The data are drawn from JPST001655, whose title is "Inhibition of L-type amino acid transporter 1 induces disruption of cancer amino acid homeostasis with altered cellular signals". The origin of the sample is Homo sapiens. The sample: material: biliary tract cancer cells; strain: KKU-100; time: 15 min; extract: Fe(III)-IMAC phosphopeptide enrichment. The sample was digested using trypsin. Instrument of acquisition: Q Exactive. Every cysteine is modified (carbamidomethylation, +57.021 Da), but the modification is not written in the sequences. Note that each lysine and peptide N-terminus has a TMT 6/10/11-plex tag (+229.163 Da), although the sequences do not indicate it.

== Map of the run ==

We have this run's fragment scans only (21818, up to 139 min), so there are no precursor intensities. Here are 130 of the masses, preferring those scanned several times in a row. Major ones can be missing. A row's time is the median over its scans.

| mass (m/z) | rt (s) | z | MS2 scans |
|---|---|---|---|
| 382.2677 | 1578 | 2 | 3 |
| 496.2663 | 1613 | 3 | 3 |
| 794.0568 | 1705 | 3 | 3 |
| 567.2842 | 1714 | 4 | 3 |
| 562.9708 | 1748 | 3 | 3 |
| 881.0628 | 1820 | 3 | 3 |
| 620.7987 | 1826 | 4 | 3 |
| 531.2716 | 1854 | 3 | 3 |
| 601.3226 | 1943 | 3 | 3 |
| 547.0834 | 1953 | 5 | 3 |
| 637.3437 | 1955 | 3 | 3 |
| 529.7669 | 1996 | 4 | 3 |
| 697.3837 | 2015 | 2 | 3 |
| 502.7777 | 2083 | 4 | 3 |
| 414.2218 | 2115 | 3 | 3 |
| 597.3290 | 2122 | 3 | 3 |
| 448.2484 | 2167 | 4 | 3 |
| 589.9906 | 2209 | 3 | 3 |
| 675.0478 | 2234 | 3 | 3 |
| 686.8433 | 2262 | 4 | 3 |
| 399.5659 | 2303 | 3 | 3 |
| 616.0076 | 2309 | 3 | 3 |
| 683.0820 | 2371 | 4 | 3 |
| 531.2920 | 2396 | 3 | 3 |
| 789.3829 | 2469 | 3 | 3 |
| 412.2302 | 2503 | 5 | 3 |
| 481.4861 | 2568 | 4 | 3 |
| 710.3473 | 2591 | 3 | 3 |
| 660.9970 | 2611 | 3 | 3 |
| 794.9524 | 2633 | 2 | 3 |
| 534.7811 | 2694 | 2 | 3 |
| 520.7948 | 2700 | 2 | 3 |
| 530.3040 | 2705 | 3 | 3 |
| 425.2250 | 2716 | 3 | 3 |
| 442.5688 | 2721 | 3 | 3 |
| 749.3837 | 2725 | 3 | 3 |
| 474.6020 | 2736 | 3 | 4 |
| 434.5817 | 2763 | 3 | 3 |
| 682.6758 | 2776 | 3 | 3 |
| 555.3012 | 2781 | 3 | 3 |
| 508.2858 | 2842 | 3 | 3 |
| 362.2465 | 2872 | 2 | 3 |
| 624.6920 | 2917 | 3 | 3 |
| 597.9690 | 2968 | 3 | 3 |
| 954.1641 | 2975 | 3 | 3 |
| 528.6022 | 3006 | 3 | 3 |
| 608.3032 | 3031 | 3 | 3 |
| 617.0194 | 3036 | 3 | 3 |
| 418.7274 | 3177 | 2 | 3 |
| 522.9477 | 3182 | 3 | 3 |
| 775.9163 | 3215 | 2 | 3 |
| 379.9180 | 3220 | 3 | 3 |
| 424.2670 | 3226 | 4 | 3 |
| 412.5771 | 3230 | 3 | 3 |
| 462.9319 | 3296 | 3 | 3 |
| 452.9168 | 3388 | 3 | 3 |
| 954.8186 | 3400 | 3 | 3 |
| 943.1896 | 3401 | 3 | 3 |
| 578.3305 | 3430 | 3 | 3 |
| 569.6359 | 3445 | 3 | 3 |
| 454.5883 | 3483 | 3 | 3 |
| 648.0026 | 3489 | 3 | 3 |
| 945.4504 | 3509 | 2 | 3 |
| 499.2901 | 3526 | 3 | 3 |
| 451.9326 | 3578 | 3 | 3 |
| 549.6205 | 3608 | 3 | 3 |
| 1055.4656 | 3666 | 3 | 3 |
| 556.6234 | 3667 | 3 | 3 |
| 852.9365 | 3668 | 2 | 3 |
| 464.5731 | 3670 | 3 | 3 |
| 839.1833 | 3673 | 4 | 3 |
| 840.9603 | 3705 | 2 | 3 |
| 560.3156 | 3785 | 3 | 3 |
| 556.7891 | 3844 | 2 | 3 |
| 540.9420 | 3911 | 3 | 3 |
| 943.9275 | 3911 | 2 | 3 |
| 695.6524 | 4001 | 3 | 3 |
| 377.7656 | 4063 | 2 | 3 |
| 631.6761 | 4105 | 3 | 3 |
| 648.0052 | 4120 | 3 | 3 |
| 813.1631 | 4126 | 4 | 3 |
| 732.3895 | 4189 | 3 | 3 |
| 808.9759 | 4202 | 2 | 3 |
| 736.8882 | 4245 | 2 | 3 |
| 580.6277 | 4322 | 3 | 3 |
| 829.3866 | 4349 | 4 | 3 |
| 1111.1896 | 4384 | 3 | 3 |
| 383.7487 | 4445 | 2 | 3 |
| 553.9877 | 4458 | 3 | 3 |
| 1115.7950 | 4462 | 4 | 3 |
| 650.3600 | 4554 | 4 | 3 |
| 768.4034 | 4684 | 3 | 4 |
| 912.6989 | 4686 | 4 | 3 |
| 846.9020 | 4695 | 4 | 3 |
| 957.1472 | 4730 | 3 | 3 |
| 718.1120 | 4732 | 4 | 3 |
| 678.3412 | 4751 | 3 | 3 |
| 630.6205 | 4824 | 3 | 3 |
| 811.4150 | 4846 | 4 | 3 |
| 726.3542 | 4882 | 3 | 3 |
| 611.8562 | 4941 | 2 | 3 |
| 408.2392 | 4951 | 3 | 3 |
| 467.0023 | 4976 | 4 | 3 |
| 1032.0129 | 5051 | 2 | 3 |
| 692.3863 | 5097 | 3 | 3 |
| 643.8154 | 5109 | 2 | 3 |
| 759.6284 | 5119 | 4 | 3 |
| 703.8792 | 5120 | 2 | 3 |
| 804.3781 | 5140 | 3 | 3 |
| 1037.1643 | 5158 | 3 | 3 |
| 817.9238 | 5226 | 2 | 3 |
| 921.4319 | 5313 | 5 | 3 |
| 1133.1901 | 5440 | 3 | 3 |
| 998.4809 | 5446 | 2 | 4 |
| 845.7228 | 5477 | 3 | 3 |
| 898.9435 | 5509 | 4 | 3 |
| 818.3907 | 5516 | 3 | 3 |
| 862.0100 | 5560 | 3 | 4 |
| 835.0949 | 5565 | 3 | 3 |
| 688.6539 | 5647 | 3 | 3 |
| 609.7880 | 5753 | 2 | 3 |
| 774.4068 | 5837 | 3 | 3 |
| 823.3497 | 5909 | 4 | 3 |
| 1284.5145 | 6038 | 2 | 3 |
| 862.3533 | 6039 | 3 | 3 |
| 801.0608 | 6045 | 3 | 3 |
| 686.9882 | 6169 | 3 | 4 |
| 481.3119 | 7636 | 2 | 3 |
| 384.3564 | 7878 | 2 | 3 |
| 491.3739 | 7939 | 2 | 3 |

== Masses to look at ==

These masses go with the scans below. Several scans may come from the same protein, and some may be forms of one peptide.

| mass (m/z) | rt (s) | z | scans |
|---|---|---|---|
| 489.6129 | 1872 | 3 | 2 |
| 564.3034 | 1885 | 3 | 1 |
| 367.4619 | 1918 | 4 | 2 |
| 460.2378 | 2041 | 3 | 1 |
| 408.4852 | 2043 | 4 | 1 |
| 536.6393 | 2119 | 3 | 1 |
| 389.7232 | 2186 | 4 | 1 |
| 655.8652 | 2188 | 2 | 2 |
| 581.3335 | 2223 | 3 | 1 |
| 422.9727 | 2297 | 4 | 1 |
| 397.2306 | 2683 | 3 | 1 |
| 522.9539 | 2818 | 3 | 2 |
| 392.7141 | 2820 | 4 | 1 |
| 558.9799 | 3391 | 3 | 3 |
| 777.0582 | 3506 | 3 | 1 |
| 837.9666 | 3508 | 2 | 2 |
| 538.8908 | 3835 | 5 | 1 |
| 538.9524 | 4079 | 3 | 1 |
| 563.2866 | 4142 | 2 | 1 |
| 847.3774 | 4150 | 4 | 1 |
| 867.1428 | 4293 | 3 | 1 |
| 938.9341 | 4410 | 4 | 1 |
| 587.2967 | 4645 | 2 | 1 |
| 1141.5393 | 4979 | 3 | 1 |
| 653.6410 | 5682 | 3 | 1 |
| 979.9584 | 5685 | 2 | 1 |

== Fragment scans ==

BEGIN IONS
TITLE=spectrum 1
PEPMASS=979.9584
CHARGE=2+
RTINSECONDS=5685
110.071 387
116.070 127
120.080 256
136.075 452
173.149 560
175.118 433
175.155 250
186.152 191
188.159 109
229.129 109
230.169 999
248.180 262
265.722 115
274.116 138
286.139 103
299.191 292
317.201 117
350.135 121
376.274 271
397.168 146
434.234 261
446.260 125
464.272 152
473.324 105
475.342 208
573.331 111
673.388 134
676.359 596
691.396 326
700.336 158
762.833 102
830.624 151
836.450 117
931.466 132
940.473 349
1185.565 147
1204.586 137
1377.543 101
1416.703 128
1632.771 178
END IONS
Candidates, best first:
- S[+79.9663]FLNYYADLETSAR (good, 95%)
Explained peaks: 230.169 = intact tag, 676.359 = y6, 136.075 = imm(Y), 175.118 = y1, 434.234 = y4, 120.080 = imm(F), 1185.565 = b8-H3PO4, 397.168 = b1, 673.388 = b4-H3PO4, 446.260 = b2-H3PO4, 350.135 = int. YAD, 836.450 = b5-H3PO4, 229.129 = y2-NH3

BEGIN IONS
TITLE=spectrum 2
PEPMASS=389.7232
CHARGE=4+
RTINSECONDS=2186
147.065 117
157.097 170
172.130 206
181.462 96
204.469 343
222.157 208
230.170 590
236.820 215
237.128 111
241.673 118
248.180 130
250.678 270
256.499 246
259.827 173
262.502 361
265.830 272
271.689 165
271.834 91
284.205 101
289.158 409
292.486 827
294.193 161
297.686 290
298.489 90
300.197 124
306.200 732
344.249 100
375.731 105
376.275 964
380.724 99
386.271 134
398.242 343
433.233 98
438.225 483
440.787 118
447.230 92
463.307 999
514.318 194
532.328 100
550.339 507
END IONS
Candidates, best first:
- RRS[+79.9663]PSLSSK (firm, 98%)
Explained peaks: 463.307 = y2, 376.275 = y1, 306.200 = b3-H3PO4 2+, 230.170 = intact tag, 550.339 = y3, 438.225 = b5-H2O 2+, 398.242 = b5-H3PO4 2+, 271.689 = b2 2+, 386.271 = b1, 237.128 = b3 3+, 375.731 = y5 2+, 532.328 = y3-H2O, 181.462 = b2 3+, 447.230 = b5 2+, 298.489 = b5 3+

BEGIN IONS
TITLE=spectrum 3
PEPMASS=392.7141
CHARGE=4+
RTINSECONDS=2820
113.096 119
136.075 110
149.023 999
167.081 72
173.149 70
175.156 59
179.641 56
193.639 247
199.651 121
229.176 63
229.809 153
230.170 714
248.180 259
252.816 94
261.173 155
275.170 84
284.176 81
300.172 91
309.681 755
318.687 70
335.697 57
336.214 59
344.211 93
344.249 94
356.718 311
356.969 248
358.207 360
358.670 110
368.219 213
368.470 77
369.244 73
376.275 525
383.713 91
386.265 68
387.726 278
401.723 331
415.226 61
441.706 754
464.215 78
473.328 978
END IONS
Candidates, best first:
- RYS[+79.9663]PSPPPK at M+1 (good, 85%)
Explained peaks: 473.328 = y2, 309.681 = b3-H3PO4 2+, 441.706 = b5-H2O 2+, 230.170 = intact tag, 376.275 = y1, 358.207 = b4-H3PO4 2+, 401.723 = b5-H3PO4 2+, 193.639 = b1 2+, 136.075 = imm(Y), 358.670 = b3 2+, 275.170 = b2 2+

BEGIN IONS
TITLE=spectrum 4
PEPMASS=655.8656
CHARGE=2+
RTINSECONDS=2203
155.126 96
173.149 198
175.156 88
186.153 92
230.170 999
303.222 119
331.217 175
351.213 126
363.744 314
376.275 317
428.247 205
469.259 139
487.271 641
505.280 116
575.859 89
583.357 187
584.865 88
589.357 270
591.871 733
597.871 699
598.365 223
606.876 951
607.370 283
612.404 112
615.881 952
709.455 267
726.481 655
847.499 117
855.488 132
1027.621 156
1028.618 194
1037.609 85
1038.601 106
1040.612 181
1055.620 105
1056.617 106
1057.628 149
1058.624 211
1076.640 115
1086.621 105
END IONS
Candidates, best first:
- TSS[+79.9663]PPRK (good, 85%)
- TS[+79.9663]SPPRK (speculative, 5%)
The doubt is over which residue is modified.
Explained peaks for the leading candidate: 230.170 = intact tag, 606.876 = parent-H3PO4 2+, 726.481 = y4, 487.271 = b3-H3PO4, 376.275 = y1, 363.744 = y4 2+, 709.455 = y4-NH3, 331.217 = b1, 351.213 = int. PPR, 303.222 = a1, 612.404 = y3-NH3

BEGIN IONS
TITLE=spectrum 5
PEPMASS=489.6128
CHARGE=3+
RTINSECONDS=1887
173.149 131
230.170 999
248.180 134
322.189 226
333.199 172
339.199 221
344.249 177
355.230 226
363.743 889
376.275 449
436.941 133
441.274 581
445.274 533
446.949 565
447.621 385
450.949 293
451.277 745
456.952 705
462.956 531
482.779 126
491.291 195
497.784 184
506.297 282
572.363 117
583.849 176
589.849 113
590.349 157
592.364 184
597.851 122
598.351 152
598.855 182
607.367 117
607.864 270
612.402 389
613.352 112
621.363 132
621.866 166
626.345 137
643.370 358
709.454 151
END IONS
Candidates, best first:
- RTSS[+79.9663]PPRK (tentative, 45%)
- RT[+79.9663]SSPPRK (speculative, 30%)
- RTS[+79.9663]SPPRK (speculative, 15%)
The doubt is over which residue is modified.
Explained peaks for the leading candidate: 230.170 = intact tag, 363.743 = y4 2+, 456.952 = parent-H3PO4 3+, 376.275 = y1, 612.402 = y3-NH3, 643.370 = b4-H3PO4, 355.230 = y4-NH3 2+, 322.189 = b4-H3PO4 2+, 709.454 = y4-NH3

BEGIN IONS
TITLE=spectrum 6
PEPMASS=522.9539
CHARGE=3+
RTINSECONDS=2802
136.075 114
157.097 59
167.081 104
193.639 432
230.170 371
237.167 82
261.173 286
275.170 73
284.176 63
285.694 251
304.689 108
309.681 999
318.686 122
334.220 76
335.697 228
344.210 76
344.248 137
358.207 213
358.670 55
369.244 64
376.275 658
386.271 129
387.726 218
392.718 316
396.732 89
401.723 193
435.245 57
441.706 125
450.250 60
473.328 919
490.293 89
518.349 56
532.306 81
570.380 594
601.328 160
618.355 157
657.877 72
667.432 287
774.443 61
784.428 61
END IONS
Candidates, best first:
- RYS[+79.9663]PSPPPK (firm, 99%)
Explained peaks: 309.681 = b3-H3PO4 2+, 473.328 = y2, 376.275 = y1, 570.380 = y3, 193.639 = b1 2+, 230.170 = intact tag, 667.432 = y4, 285.694 = y3 2+, 358.207 = b4-H3PO4 2+, 401.723 = b5-H3PO4 2+, 618.355 = b3-H3PO4, 386.271 = b1, 441.706 = b5-H2O 2+, 136.075 = imm(Y), 490.293 = parent-H3PO4 3+, 237.167 = y2 2+, 532.306 = b2-NH3, 334.220 = y4 2+, 275.170 = b2 2+, 450.250 = b6-H3PO4 2+, 358.670 = b3 2+

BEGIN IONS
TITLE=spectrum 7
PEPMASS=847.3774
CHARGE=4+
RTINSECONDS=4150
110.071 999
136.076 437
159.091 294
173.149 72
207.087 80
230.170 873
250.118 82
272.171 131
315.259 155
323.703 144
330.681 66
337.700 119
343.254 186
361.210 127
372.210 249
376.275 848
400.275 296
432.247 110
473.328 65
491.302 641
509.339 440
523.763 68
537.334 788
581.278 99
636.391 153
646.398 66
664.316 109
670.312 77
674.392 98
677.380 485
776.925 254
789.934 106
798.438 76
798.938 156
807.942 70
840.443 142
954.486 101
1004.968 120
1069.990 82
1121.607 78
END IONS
Candidates, best first:
- IGHHS[+79.9663]TSDDSSAYRS[+79.9663]VDEVNYWDK (speculative, 25%)
- IGHHS[+79.9663]TSDDSS[+79.9663]AYRSVDEVNYWDK (speculative, 25%)
- IGHHS[+79.9663]TSDDS[+79.9663]SAYRSVDEVNYWDK (speculative, 20%)
- IGHHS[+79.9663]TSDDSSAY[+79.9663]RSVDEVNYWDK (speculative, 15%)
The doubt is over which residue is modified.
Explained peaks for the leading candidate: 110.071 = imm(H), 230.170 = intact tag, 376.275 = y1, 537.334 = b3, 491.302 = y2, 677.380 = y3, 509.339 = a3, 136.076 = imm(Y), 400.275 = b2, 159.091 = imm(W), 372.210 = b5-H3PO4 2+, 343.254 = b1, 315.259 = a1, 840.443 = y4, 337.700 = b4 2+, 954.486 = y5, 581.278 = b9-H3PO4 2+, 674.392 = b4, 523.763 = b8-H3PO4 2+, 330.681 = y3-NH3 2+, 646.398 = a4

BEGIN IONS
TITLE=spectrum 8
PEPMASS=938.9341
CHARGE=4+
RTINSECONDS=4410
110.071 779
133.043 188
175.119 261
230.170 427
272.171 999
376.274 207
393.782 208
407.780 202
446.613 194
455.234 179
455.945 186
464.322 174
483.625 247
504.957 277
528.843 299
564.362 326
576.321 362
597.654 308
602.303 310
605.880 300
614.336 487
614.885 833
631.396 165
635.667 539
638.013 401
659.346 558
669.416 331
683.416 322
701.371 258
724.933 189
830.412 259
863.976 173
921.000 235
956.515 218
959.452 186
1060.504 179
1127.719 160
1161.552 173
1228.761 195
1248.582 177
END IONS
Candidates, best first:
- KNIIEATHM[+15.9949]YDNAAEACSTTEEVFNS[+79.9663]PR (good, 90%)
Explained peaks: 272.171 = y2, 614.885 = b7 2+, 110.071 = imm(H), 659.346 = b13 3+, 635.667 = b12 3+, 230.170 = intact tag, 564.362 = b6 2+, 683.416 = b8 2+, 602.303 = y5-H3PO4, 597.654 = b11 3+, 605.880 = b7-H2O 2+, 528.843 = b5 2+, 504.957 = b9 3+, 175.119 = y1, 830.412 = y7-H3PO4, 701.371 = y6-H3PO4, 407.780 = b3 2+, 1228.761 = b7, 133.043 = imm(C(cam)), 455.945 = b8 3+, 959.452 = y8-H3PO4, 455.234 = y4-H3PO4, 1060.504 = y9-H3PO4, 1248.582 = y11-H3PO4, 464.322 = b4 2+, 1161.552 = y10-H3PO4, 1127.719 = b6

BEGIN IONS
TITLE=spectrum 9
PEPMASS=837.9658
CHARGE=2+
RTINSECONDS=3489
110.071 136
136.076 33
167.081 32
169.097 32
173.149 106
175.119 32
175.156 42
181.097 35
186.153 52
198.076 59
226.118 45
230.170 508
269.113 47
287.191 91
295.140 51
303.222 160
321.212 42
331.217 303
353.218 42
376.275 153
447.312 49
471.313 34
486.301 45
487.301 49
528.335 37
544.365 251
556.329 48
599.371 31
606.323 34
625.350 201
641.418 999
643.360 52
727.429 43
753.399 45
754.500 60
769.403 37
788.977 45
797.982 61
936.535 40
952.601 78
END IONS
Candidates, best first:
- TPQS[+79.9663]PTLPPAK (good, 95%)
Explained peaks: 641.418 = y4, 230.170 = intact tag, 331.217 = b1, 544.365 = y3, 625.350 = b4-H3PO4, 303.222 = a1, 376.275 = y1, 952.601 = y7, 754.500 = y5, 447.312 = y2, 556.329 = b3, 226.118 = int. PQ, 788.977 = parent-H3PO4 2+, 936.535 = b7-H3PO4, 528.335 = a3, 169.097 = int. PA

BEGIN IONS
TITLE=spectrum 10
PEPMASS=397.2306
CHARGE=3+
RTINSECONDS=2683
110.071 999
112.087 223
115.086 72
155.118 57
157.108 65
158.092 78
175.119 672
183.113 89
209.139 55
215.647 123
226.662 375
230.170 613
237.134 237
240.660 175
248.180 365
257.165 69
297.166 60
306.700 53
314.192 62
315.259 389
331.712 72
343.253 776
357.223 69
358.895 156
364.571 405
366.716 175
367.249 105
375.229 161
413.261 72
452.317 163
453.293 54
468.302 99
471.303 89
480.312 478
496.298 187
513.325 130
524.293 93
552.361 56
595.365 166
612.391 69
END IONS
Candidates, best first:
- IHVT[+79.9663]VRR (fair, 80%)
Explained peaks: 110.071 = imm(H), 343.253 = b1, 175.119 = y1, 230.170 = intact tag, 480.312 = b2, 364.571 = parent-H3PO4 3+, 315.259 = a1, 237.134 = int. HV, 112.087 = imm(R-NH3), 240.660 = b2 2+, 452.317 = a2, 375.229 = y6-H3PO4 2+, 513.325 = y4-H3PO4, 215.647 = y3 2+, 158.092 = y1-NH3, 331.712 = b4-H3PO4 2+, 413.261 = y3-NH3, 257.165 = y4-H3PO4 2+, 612.391 = y5-H3PO4, 157.108 = y1-H2O, 314.192 = y2-NH3, 209.139 = int. HV-CO, 306.700 = y5-H3PO4 2+

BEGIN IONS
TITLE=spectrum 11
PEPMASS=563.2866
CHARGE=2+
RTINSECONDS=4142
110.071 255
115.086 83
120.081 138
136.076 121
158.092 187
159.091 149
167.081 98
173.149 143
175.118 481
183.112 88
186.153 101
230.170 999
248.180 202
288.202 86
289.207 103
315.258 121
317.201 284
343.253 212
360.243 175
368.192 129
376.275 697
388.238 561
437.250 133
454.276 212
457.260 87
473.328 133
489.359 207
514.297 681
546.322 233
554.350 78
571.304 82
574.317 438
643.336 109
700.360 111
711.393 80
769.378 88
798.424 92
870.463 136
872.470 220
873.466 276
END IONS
Candidates, best first:
- SAWPS[+79.9663]LR (fair, 65%)
Explained peaks: 230.170 = intact tag, 514.297 = parent-H3PO4 2+, 388.238 = b2, 175.118 = y1, 574.317 = b3, 317.201 = b1, 546.322 = a3, 454.276 = y4-H3PO4, 158.092 = y1-NH3, 360.243 = a2, 159.091 = imm(W), 289.207 = a1, 288.202 = y2, 711.393 = y6-H3PO4

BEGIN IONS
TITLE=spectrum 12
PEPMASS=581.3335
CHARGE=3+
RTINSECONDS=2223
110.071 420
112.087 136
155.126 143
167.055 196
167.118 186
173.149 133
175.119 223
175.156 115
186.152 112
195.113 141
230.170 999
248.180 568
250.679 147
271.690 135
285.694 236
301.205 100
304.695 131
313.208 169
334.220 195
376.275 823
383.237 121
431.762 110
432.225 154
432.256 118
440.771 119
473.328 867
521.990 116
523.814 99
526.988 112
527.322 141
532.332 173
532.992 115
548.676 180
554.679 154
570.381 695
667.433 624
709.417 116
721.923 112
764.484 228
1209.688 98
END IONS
Candidates, best first:
- RRT[+79.9663]ASPPPPPK (tentative, 50%)
- RRTAS[+79.9663]PPPPPK (tentative, 45%)
The doubt is over which residue is modified.
Explained peaks for the leading candidate: 230.170 = intact tag, 473.328 = y2, 376.275 = y1, 570.381 = y3, 667.433 = y4, 285.694 = y3 2+, 764.484 = y5, 334.220 = y4 2+, 167.118 = int. PP-CO, 548.676 = parent-H3PO4 3+, 313.208 = b3-H3PO4 2+, 432.225 = b5-H2O 2+, 195.113 = int. PP, 112.087 = imm(R-NH3), 271.690 = b2 2+, 440.771 = b6-H3PO4 2+

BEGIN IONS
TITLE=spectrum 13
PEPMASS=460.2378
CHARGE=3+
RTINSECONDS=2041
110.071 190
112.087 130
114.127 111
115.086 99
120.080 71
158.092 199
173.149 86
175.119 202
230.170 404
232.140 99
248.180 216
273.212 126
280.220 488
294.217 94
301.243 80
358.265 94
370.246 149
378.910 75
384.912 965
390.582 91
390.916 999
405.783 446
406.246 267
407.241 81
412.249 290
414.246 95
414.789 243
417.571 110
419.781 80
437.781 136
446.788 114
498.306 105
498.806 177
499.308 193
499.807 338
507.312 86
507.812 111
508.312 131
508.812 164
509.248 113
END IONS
Candidates, best first:
- KM[+15.9949]S[+79.9663]VM[+15.9949]GR (good, 90%)
Explained peaks: 230.170 = intact tag, 175.119 = y1, 158.092 = y1-NH3, 112.087 = imm(R-NH3), 232.140 = y2, 414.246 = y4-CH4SO, 294.217 = b1 2+

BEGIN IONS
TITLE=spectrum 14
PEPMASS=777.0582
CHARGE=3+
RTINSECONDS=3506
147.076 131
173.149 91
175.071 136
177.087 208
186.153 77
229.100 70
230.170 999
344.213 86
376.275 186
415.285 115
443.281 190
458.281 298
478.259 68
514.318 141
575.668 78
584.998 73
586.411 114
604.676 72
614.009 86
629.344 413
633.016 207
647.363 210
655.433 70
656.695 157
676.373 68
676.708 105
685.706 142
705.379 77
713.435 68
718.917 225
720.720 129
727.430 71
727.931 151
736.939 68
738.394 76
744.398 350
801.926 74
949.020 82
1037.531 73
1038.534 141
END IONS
Candidates, best first:
- GGVADS[+79.9663]RELKPMASGASSA (fair, 70%)
- GGVADSRELKPMAS[+79.9663]GASSA (speculative, 15%)
The doubt is over which residue is modified.
Explained peaks for the leading candidate: 230.170 = intact tag, 629.344 = b5, 744.398 = parent-H3PO4 3+, 177.087 = y2, 443.281 = b3, 514.318 = b4, 415.285 = a3, 344.213 = b2, 949.020 = b15-H3PO4 2+, 801.926 = y14-H3PO4 2+, 727.430 = b10-H3PO4 2+

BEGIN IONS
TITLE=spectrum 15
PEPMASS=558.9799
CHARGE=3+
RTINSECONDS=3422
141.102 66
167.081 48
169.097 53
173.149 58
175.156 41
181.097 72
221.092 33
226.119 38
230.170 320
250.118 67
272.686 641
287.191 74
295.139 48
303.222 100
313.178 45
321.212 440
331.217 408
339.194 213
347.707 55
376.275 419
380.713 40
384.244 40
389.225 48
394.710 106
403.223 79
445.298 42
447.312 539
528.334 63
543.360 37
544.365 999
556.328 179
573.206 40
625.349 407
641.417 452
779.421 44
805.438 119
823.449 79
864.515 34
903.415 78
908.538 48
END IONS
The same neutral mass as scan 9, at another charge. Recurring here: scan 9's b1, b3, y1, y2, y3 and y4.
Candidates, best first:
- TPQS[+79.9663]PTLPPAK (firm, 99%)
Explained peaks: 544.365 = y3, 272.686 = y3 2+, 447.312 = y2, 641.417 = y4, 321.212 = y4 2+, 376.275 = y1, 331.217 = b1, 625.349 = b4-H3PO4, 230.170 = intact tag, 556.328 = b3, 303.222 = a1, 823.449 = b6-H3PO4, 903.415 = b6-H2O, 141.102 = int. PA-CO, 528.334 = a3, 169.097 = int. PA, 226.119 = int. PQ

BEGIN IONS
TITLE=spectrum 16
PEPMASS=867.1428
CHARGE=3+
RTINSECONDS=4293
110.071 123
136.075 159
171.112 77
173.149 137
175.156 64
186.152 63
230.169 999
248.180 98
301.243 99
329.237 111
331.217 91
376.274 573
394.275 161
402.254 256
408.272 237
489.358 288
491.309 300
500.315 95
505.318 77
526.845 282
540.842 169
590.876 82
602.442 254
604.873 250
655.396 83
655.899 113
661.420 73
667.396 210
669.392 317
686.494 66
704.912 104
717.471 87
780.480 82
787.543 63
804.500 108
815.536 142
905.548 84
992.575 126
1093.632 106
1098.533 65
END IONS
Candidates, best first:
- VKEPS[+79.9663]VQEATSTSDILK (firm, 99%)
Explained peaks: 230.169 = intact tag, 376.274 = y1, 669.392 = b8-H3PO4 2+, 491.309 = b5-H3PO4 2+, 489.358 = y2, 602.442 = y3, 604.873 = b7-H3PO4 2+, 408.272 = b3 2+, 540.842 = b6-H3PO4 2+, 815.536 = b3, 992.575 = y7, 329.237 = b1, 804.500 = y5, 1093.632 = y8, 704.912 = b9-H3PO4 2+, 301.243 = a1, 717.471 = y4, 905.548 = y6, 686.494 = b2, 787.543 = a3

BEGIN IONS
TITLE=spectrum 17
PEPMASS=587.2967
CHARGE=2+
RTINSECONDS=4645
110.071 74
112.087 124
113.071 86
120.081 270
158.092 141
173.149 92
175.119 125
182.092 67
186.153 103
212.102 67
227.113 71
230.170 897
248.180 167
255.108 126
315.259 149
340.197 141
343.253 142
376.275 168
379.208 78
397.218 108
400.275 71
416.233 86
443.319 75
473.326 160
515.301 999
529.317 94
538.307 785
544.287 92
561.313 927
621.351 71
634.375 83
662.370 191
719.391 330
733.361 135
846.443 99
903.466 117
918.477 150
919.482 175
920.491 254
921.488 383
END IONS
Candidates, best first:
- LGDFGLS[+79.9663]R (firm, 99%)
Explained peaks: 515.301 = b3, 561.313 = y5-H3PO4, 230.170 = intact tag, 538.307 = parent-H3PO4 2+, 719.391 = b5, 120.081 = imm(F), 662.370 = b4, 315.259 = a1, 343.253 = b1, 158.092 = y1-NH3, 733.361 = y7-H3PO4, 175.119 = y1, 112.087 = imm(R-NH3), 634.375 = a4, 400.275 = b2

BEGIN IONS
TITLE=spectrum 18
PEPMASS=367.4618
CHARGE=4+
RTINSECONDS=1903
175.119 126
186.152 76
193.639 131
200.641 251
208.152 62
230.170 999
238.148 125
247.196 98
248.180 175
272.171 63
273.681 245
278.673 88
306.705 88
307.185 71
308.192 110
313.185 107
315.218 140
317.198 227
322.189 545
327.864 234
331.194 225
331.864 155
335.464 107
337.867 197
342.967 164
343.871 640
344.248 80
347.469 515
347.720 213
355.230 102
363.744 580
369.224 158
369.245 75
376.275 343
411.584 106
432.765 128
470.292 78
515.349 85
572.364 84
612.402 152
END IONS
Candidates, best first:
- RTS[+79.9663]SPPRK (tentative, 50%)
- RTSS[+79.9663]PPRK (tentative, 45%)
The doubt is over which residue is modified.
Explained peaks for the leading candidate: 230.170 = intact tag, 363.744 = y4 2+, 322.189 = b4-H3PO4 2+, 376.275 = y1, 342.967 = parent-H3PO4 4+, 612.402 = y3-NH3, 315.218 = y3 2+, 193.639 = b1 2+, 355.230 = y4-NH3 2+, 278.673 = b3-H3PO4 2+, 306.705 = y3-NH3 2+, 515.349 = y2-NH3, 470.292 = b2-NH3

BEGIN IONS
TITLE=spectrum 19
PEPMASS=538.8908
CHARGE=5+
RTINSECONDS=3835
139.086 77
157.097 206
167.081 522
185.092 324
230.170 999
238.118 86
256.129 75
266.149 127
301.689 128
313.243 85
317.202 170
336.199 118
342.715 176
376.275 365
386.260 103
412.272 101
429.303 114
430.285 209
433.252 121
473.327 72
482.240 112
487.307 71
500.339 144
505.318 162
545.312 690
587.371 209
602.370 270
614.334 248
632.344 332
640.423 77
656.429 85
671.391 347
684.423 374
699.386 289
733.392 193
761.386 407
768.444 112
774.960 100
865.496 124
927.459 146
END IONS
Candidates, best first:
- SLDSEPSVPSAAKPPS[+79.9663]PEK (firm, 99%)
Explained peaks: 230.170 = intact tag, 545.312 = b3, 167.081 = int. PS-H2O, 761.386 = b5, 684.423 = int. PSAAK, 376.275 = y1, 671.391 = y4-H3PO4, 632.344 = b4, 185.092 = int. PS, 602.370 = y3, 614.334 = b4-H2O, 587.371 = int. SAAK, 430.285 = b2, 157.097 = int. PS-CO, 733.392 = a5, 317.202 = b1, 505.318 = y2, 927.459 = b7-H2O, 500.339 = int. AAK, 301.689 = y3 2+, 865.496 = y6-H3PO4, 433.252 = y6-H3PO4 2+, 336.199 = y4-H3PO4 2+, 429.303 = int. AK, 482.240 = y6 2+, 768.444 = y5-H3PO4, 412.272 = b2-H2O, 774.960 = y11-H3PO4 2+, 238.118 = int. PSA-H2O, 256.129 = int. PSA, 487.307 = y2-H2O

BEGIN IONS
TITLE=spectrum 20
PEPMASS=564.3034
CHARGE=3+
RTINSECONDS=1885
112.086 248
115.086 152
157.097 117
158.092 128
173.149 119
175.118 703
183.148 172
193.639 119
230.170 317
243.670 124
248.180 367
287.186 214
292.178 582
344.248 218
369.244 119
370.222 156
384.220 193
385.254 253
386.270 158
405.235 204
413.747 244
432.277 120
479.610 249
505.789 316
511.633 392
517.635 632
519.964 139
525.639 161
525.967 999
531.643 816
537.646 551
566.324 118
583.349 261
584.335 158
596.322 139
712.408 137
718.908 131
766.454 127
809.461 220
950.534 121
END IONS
Candidates, best first:
- RQS[+79.9663]PSPSTRPIR (fair, 80%)
- RQSPS[+79.9663]PSTRPIR (speculative, 5%)
The doubt is over which residue is modified.
Explained peaks for the leading candidate: 531.643 = parent-H3PO4 3+, 175.118 = y1, 292.178 = b3-H3PO4 2+, 230.170 = intact tag, 505.789 = y9 2+, 583.349 = b3-H3PO4, 385.254 = y3, 112.086 = imm(R-NH3), 413.747 = y7 2+, 809.461 = y7-NH3, 405.235 = y7-NH3 2+, 384.220 = b5-H3PO4 2+, 386.270 = b1, 712.408 = y6-NH3, 158.092 = y1-NH3, 193.639 = b1 2+

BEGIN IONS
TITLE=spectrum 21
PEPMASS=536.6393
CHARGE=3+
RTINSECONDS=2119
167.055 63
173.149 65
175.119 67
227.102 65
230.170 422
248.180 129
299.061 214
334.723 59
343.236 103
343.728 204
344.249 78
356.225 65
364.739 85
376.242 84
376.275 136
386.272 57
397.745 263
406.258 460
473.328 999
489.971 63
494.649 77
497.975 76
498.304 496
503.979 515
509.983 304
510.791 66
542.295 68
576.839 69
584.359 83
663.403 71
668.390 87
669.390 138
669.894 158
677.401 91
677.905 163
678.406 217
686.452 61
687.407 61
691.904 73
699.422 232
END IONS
Candidates, best first:
- RVSRT[+79.9663]PEPK (firm, 98%)
Explained peaks: 473.328 = y2, 503.979 = parent-H3PO4 3+, 406.258 = b5-H3PO4 2+, 230.170 = intact tag, 699.422 = y4, 376.275 = y1, 364.739 = b4 2+, 584.359 = y3-H2O, 356.225 = b4-NH3 2+, 386.272 = b1

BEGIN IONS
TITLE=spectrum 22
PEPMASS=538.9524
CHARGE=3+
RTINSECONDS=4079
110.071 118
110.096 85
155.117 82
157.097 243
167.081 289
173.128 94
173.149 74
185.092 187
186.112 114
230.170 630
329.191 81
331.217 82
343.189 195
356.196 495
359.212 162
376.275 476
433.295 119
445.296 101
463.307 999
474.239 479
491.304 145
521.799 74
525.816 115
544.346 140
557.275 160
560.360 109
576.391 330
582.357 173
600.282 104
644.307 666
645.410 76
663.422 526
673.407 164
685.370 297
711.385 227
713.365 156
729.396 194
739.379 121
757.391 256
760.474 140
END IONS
Candidates, best first:
- EDTS[+79.9663]LPSLSK (tentative, 55%)
- EDT[+79.9663]SLPSLSK (tentative, 45%)
The doubt is over which residue is modified.
Explained peaks for the leading candidate: 463.307 = y2, 644.307 = b4-H3PO4, 230.170 = intact tag, 663.422 = y4, 474.239 = b2, 376.275 = y1, 576.391 = y3, 167.081 = int. PS-H2O, 757.391 = b5-H3PO4, 157.097 = int. PS-CO, 185.092 = int. PS, 359.212 = b1, 557.275 = b3-H2O, 760.474 = y5, 445.296 = y2-H2O, 331.217 = a1, 645.410 = y4-H2O

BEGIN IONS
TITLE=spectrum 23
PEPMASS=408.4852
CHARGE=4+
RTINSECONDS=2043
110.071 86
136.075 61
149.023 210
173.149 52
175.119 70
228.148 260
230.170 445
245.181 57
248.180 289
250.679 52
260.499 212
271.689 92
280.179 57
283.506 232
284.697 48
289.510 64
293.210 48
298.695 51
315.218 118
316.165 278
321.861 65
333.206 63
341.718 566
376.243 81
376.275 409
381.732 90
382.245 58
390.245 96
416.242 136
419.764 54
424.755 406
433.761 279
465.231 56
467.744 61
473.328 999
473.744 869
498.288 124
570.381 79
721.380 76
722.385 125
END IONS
Candidates, best first:
- RRAS[+79.9663]PSPPPK (firm, 98%)
Explained peaks: 473.328 = y2, 473.744 = b6-H2O 2+, 341.718 = b4-H3PO4 2+, 230.170 = intact tag, 376.275 = y1, 433.761 = b6-H3PO4 2+, 390.245 = b5-H3PO4 2+, 271.689 = b2 2+, 570.381 = y3, 298.695 = b3-NH3 2+

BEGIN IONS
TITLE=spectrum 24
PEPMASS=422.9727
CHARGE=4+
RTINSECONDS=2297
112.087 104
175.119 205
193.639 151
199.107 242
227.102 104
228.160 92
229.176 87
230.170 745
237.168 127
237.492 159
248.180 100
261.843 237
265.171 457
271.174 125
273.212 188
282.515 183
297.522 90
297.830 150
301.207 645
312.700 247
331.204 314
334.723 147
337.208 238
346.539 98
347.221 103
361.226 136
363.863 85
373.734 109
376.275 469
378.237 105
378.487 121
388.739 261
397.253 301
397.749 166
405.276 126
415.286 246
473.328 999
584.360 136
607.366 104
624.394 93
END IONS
Candidates, best first:
- APQTSSS[+79.9663]PPPVRR (tentative, 40%)
- APQTS[+79.9663]SSPPPVRR (speculative, 20%)
- APQT[+79.9663]SSSPPPVRR (speculative, 15%)
- APQTSS[+79.9663]SPPPVRR (speculative, 10%)
The doubt is over which residue is modified.
Explained peaks for the leading candidate: 230.170 = intact tag, 301.207 = b1, 312.700 = y5 2+, 175.119 = y1, 273.212 = a1, 361.226 = y6 2+, 112.087 = imm(R-NH3), 607.366 = y5-NH3, 624.394 = y5

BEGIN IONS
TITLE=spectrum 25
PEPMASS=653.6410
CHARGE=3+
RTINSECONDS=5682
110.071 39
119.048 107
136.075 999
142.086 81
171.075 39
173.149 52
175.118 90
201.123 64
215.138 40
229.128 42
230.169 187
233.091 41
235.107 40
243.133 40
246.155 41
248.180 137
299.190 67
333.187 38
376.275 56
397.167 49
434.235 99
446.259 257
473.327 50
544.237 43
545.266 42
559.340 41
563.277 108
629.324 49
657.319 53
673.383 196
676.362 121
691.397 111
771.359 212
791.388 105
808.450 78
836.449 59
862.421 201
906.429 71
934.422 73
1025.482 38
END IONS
Same neutral mass as scan 1, at another charge and at about the same time. The peaks in common include that scan's b1, y1, y4 and y6.
Candidates, best first:
- S[+79.9663]FLNYYADLETSAR (firm, 99%)
Explained peaks: 136.075 = imm(Y), 446.259 = b2-H3PO4, 771.359 = b4, 862.421 = y8, 673.383 = b4-H3PO4, 230.169 = intact tag, 676.362 = y6, 563.277 = y5, 791.388 = y7, 434.235 = y4, 175.118 = y1, 934.422 = b5, 906.429 = a5, 836.449 = b5-H3PO4, 657.319 = b3, 629.324 = a3, 397.167 = b1, 544.237 = b2, 545.266 = y5-H2O, 229.128 = y2-NH3, 246.155 = y2, 559.340 = b3-H3PO4, 235.107 = int. YA, 243.133 = int. LE, 215.138 = int. LE-CO, 333.187 = y3, 1025.482 = y9

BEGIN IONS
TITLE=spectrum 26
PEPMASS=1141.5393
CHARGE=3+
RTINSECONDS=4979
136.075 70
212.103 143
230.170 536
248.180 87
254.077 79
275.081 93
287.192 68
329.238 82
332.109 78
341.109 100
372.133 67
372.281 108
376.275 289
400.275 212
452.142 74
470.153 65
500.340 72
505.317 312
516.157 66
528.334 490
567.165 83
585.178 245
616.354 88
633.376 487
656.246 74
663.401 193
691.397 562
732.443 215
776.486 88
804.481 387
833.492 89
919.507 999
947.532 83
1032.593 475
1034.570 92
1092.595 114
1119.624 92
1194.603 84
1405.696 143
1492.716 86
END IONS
Candidates, best first:
- GIQYIDLSS[+79.9663]DSEDVVSPNCSNTVQEK (tentative, 40%)
- GIQYIDLSSDS[+79.9663]EDVVSPNCSNTVQEK (speculative, 35%)
- GIQYIDLSSDSEDVVS[+79.9663]PNCSNTVQEK (speculative, 20%)
The doubt is over which residue is modified.
Explained peaks for the leading candidate: 919.507 = b6, 691.397 = b4, 230.170 = intact tag, 528.334 = b3, 633.376 = y3, 1032.593 = b7, 804.481 = b5, 505.317 = y2, 376.275 = y1, 732.443 = y4, 400.275 = b2, 663.401 = a4, 212.103 = int. PN, 1405.696 = y10, 372.281 = a2, 275.081 = int. NC, 1119.624 = b8, 1034.570 = y7, 833.492 = y5, 616.354 = y3-NH3, 776.486 = a5, 1492.716 = y11, 1194.603 = y8, 947.532 = y6, 332.109 = int. DSE, 500.340 = a3, 136.075 = imm(Y), 287.192 = b1, 372.133 = int. PNC

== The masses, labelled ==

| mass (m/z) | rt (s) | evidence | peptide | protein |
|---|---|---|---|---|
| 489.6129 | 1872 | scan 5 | RTSS[+79.9663]PPRK (site uncertain) | SRRM1 |
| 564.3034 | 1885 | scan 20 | RQS[+79.9663]PSPSTRPIR (site uncertain) | SRRM1 |
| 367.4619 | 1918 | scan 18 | RTS[+79.9663]SPPRK (site uncertain) | SRRM1 |
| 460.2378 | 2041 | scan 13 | KM[+15.9949]S[+79.9663]VM[+15.9949]GR | POGZ |
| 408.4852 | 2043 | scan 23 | RRAS[+79.9663]PSPPPK | SRRM1 |
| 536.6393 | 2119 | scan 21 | RVSRT[+79.9663]PEPK | SRRM1 |
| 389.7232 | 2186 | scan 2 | RRS[+79.9663]PSLSSK | SRRM1 |
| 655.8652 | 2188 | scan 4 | TSS[+79.9663]PPRK (site uncertain) | SRRM1 |
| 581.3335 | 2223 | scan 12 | RRT[+79.9663]ASPPPPPK (site uncertain) | SRRM1 |
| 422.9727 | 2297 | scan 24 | APQTSSS[+79.9663]PPPVRR (site uncertain) | SRRM1 |
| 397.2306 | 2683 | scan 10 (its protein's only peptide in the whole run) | IHVT[+79.9663]VRR (uncertain) | NXF1, if the peptide is right (rests on one peptide) |
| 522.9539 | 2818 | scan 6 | RYS[+79.9663]PSPPPK | SRRM1 |
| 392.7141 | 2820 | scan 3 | RYS[+79.9663]PSPPPK at M+1 | SRRM1 |
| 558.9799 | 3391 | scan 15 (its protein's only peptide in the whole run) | TPQS[+79.9663]PTLPPAK | CXADR (rests on one peptide) |
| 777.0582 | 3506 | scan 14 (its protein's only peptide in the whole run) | GGVADS[+79.9663]RELKPMASGASSA (site uncertain) | SLC44A1 (rests on one peptide) |
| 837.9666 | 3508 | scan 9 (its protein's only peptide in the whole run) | TPQS[+79.9663]PTLPPAK | CXADR (rests on one peptide) |
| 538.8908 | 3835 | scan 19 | SLDSEPSVPSAAKPPS[+79.9663]PEK | POGZ |
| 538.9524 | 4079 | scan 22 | EDTS[+79.9663]LPSLSK (site uncertain) | ARHGAP35 |
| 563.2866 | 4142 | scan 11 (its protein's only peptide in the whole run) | SAWPS[+79.9663]LR (uncertain) | TMC6, if the peptide is right (rests on one peptide) |
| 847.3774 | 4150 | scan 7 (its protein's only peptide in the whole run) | IGHHS[+79.9663]TSDDSSAYRS[+79.9663]VDEVNYWDK (site uncertain) | BCKDHA (rests on one peptide) |
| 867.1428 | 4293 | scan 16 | VKEPS[+79.9663]VQEATSTSDILK | SRRM1 |
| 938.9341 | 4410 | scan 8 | KNIIEATHM[+15.9949]YDNAAEACSTTEEVFNS[+79.9663]PR | ARHGAP35 |
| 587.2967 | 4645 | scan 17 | LGDFGLS[+79.9663]R | PTK2 (or a close relative) |
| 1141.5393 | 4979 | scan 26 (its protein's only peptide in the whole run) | GIQYIDLSS[+79.9663]DSEDVVSPNCSNTVQEK (site uncertain) | SMARCAD1 (rests on one peptide) |
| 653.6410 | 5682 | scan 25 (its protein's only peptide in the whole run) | S[+79.9663]FLNYYADLETSAR | APBB2 (rests on one peptide) |
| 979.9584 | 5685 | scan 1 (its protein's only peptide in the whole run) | S[+79.9663]FLNYYADLETSAR | APBB2 (rests on one peptide) |

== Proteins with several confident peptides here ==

- Scans 2, 3, 4, 5, 6, 12, 16, 18, 20, 21, 23 and 24: 10 peptides of Serine/arginine repetitive matrix protein 1 (SRRM1, Q8IYB3). These scans cover residues 230-246, 377-384, 603-632, 651-659, 690-702 and 711-731 of its 904 residues.
- Scans 8 and 22: 2 peptides of Rho GTPase-activating protein 35 (ARHGAP35, Q9NRY4). These scans cover residues 945-972 and 998-1007 of its 1499 residues.
- Scans 13 and 19: 2 peptides of Pogo transposable element with ZNF domain (POGZ, Q7Z3K3). These scans cover residues 410-428 and 744-750 of its 1410 residues.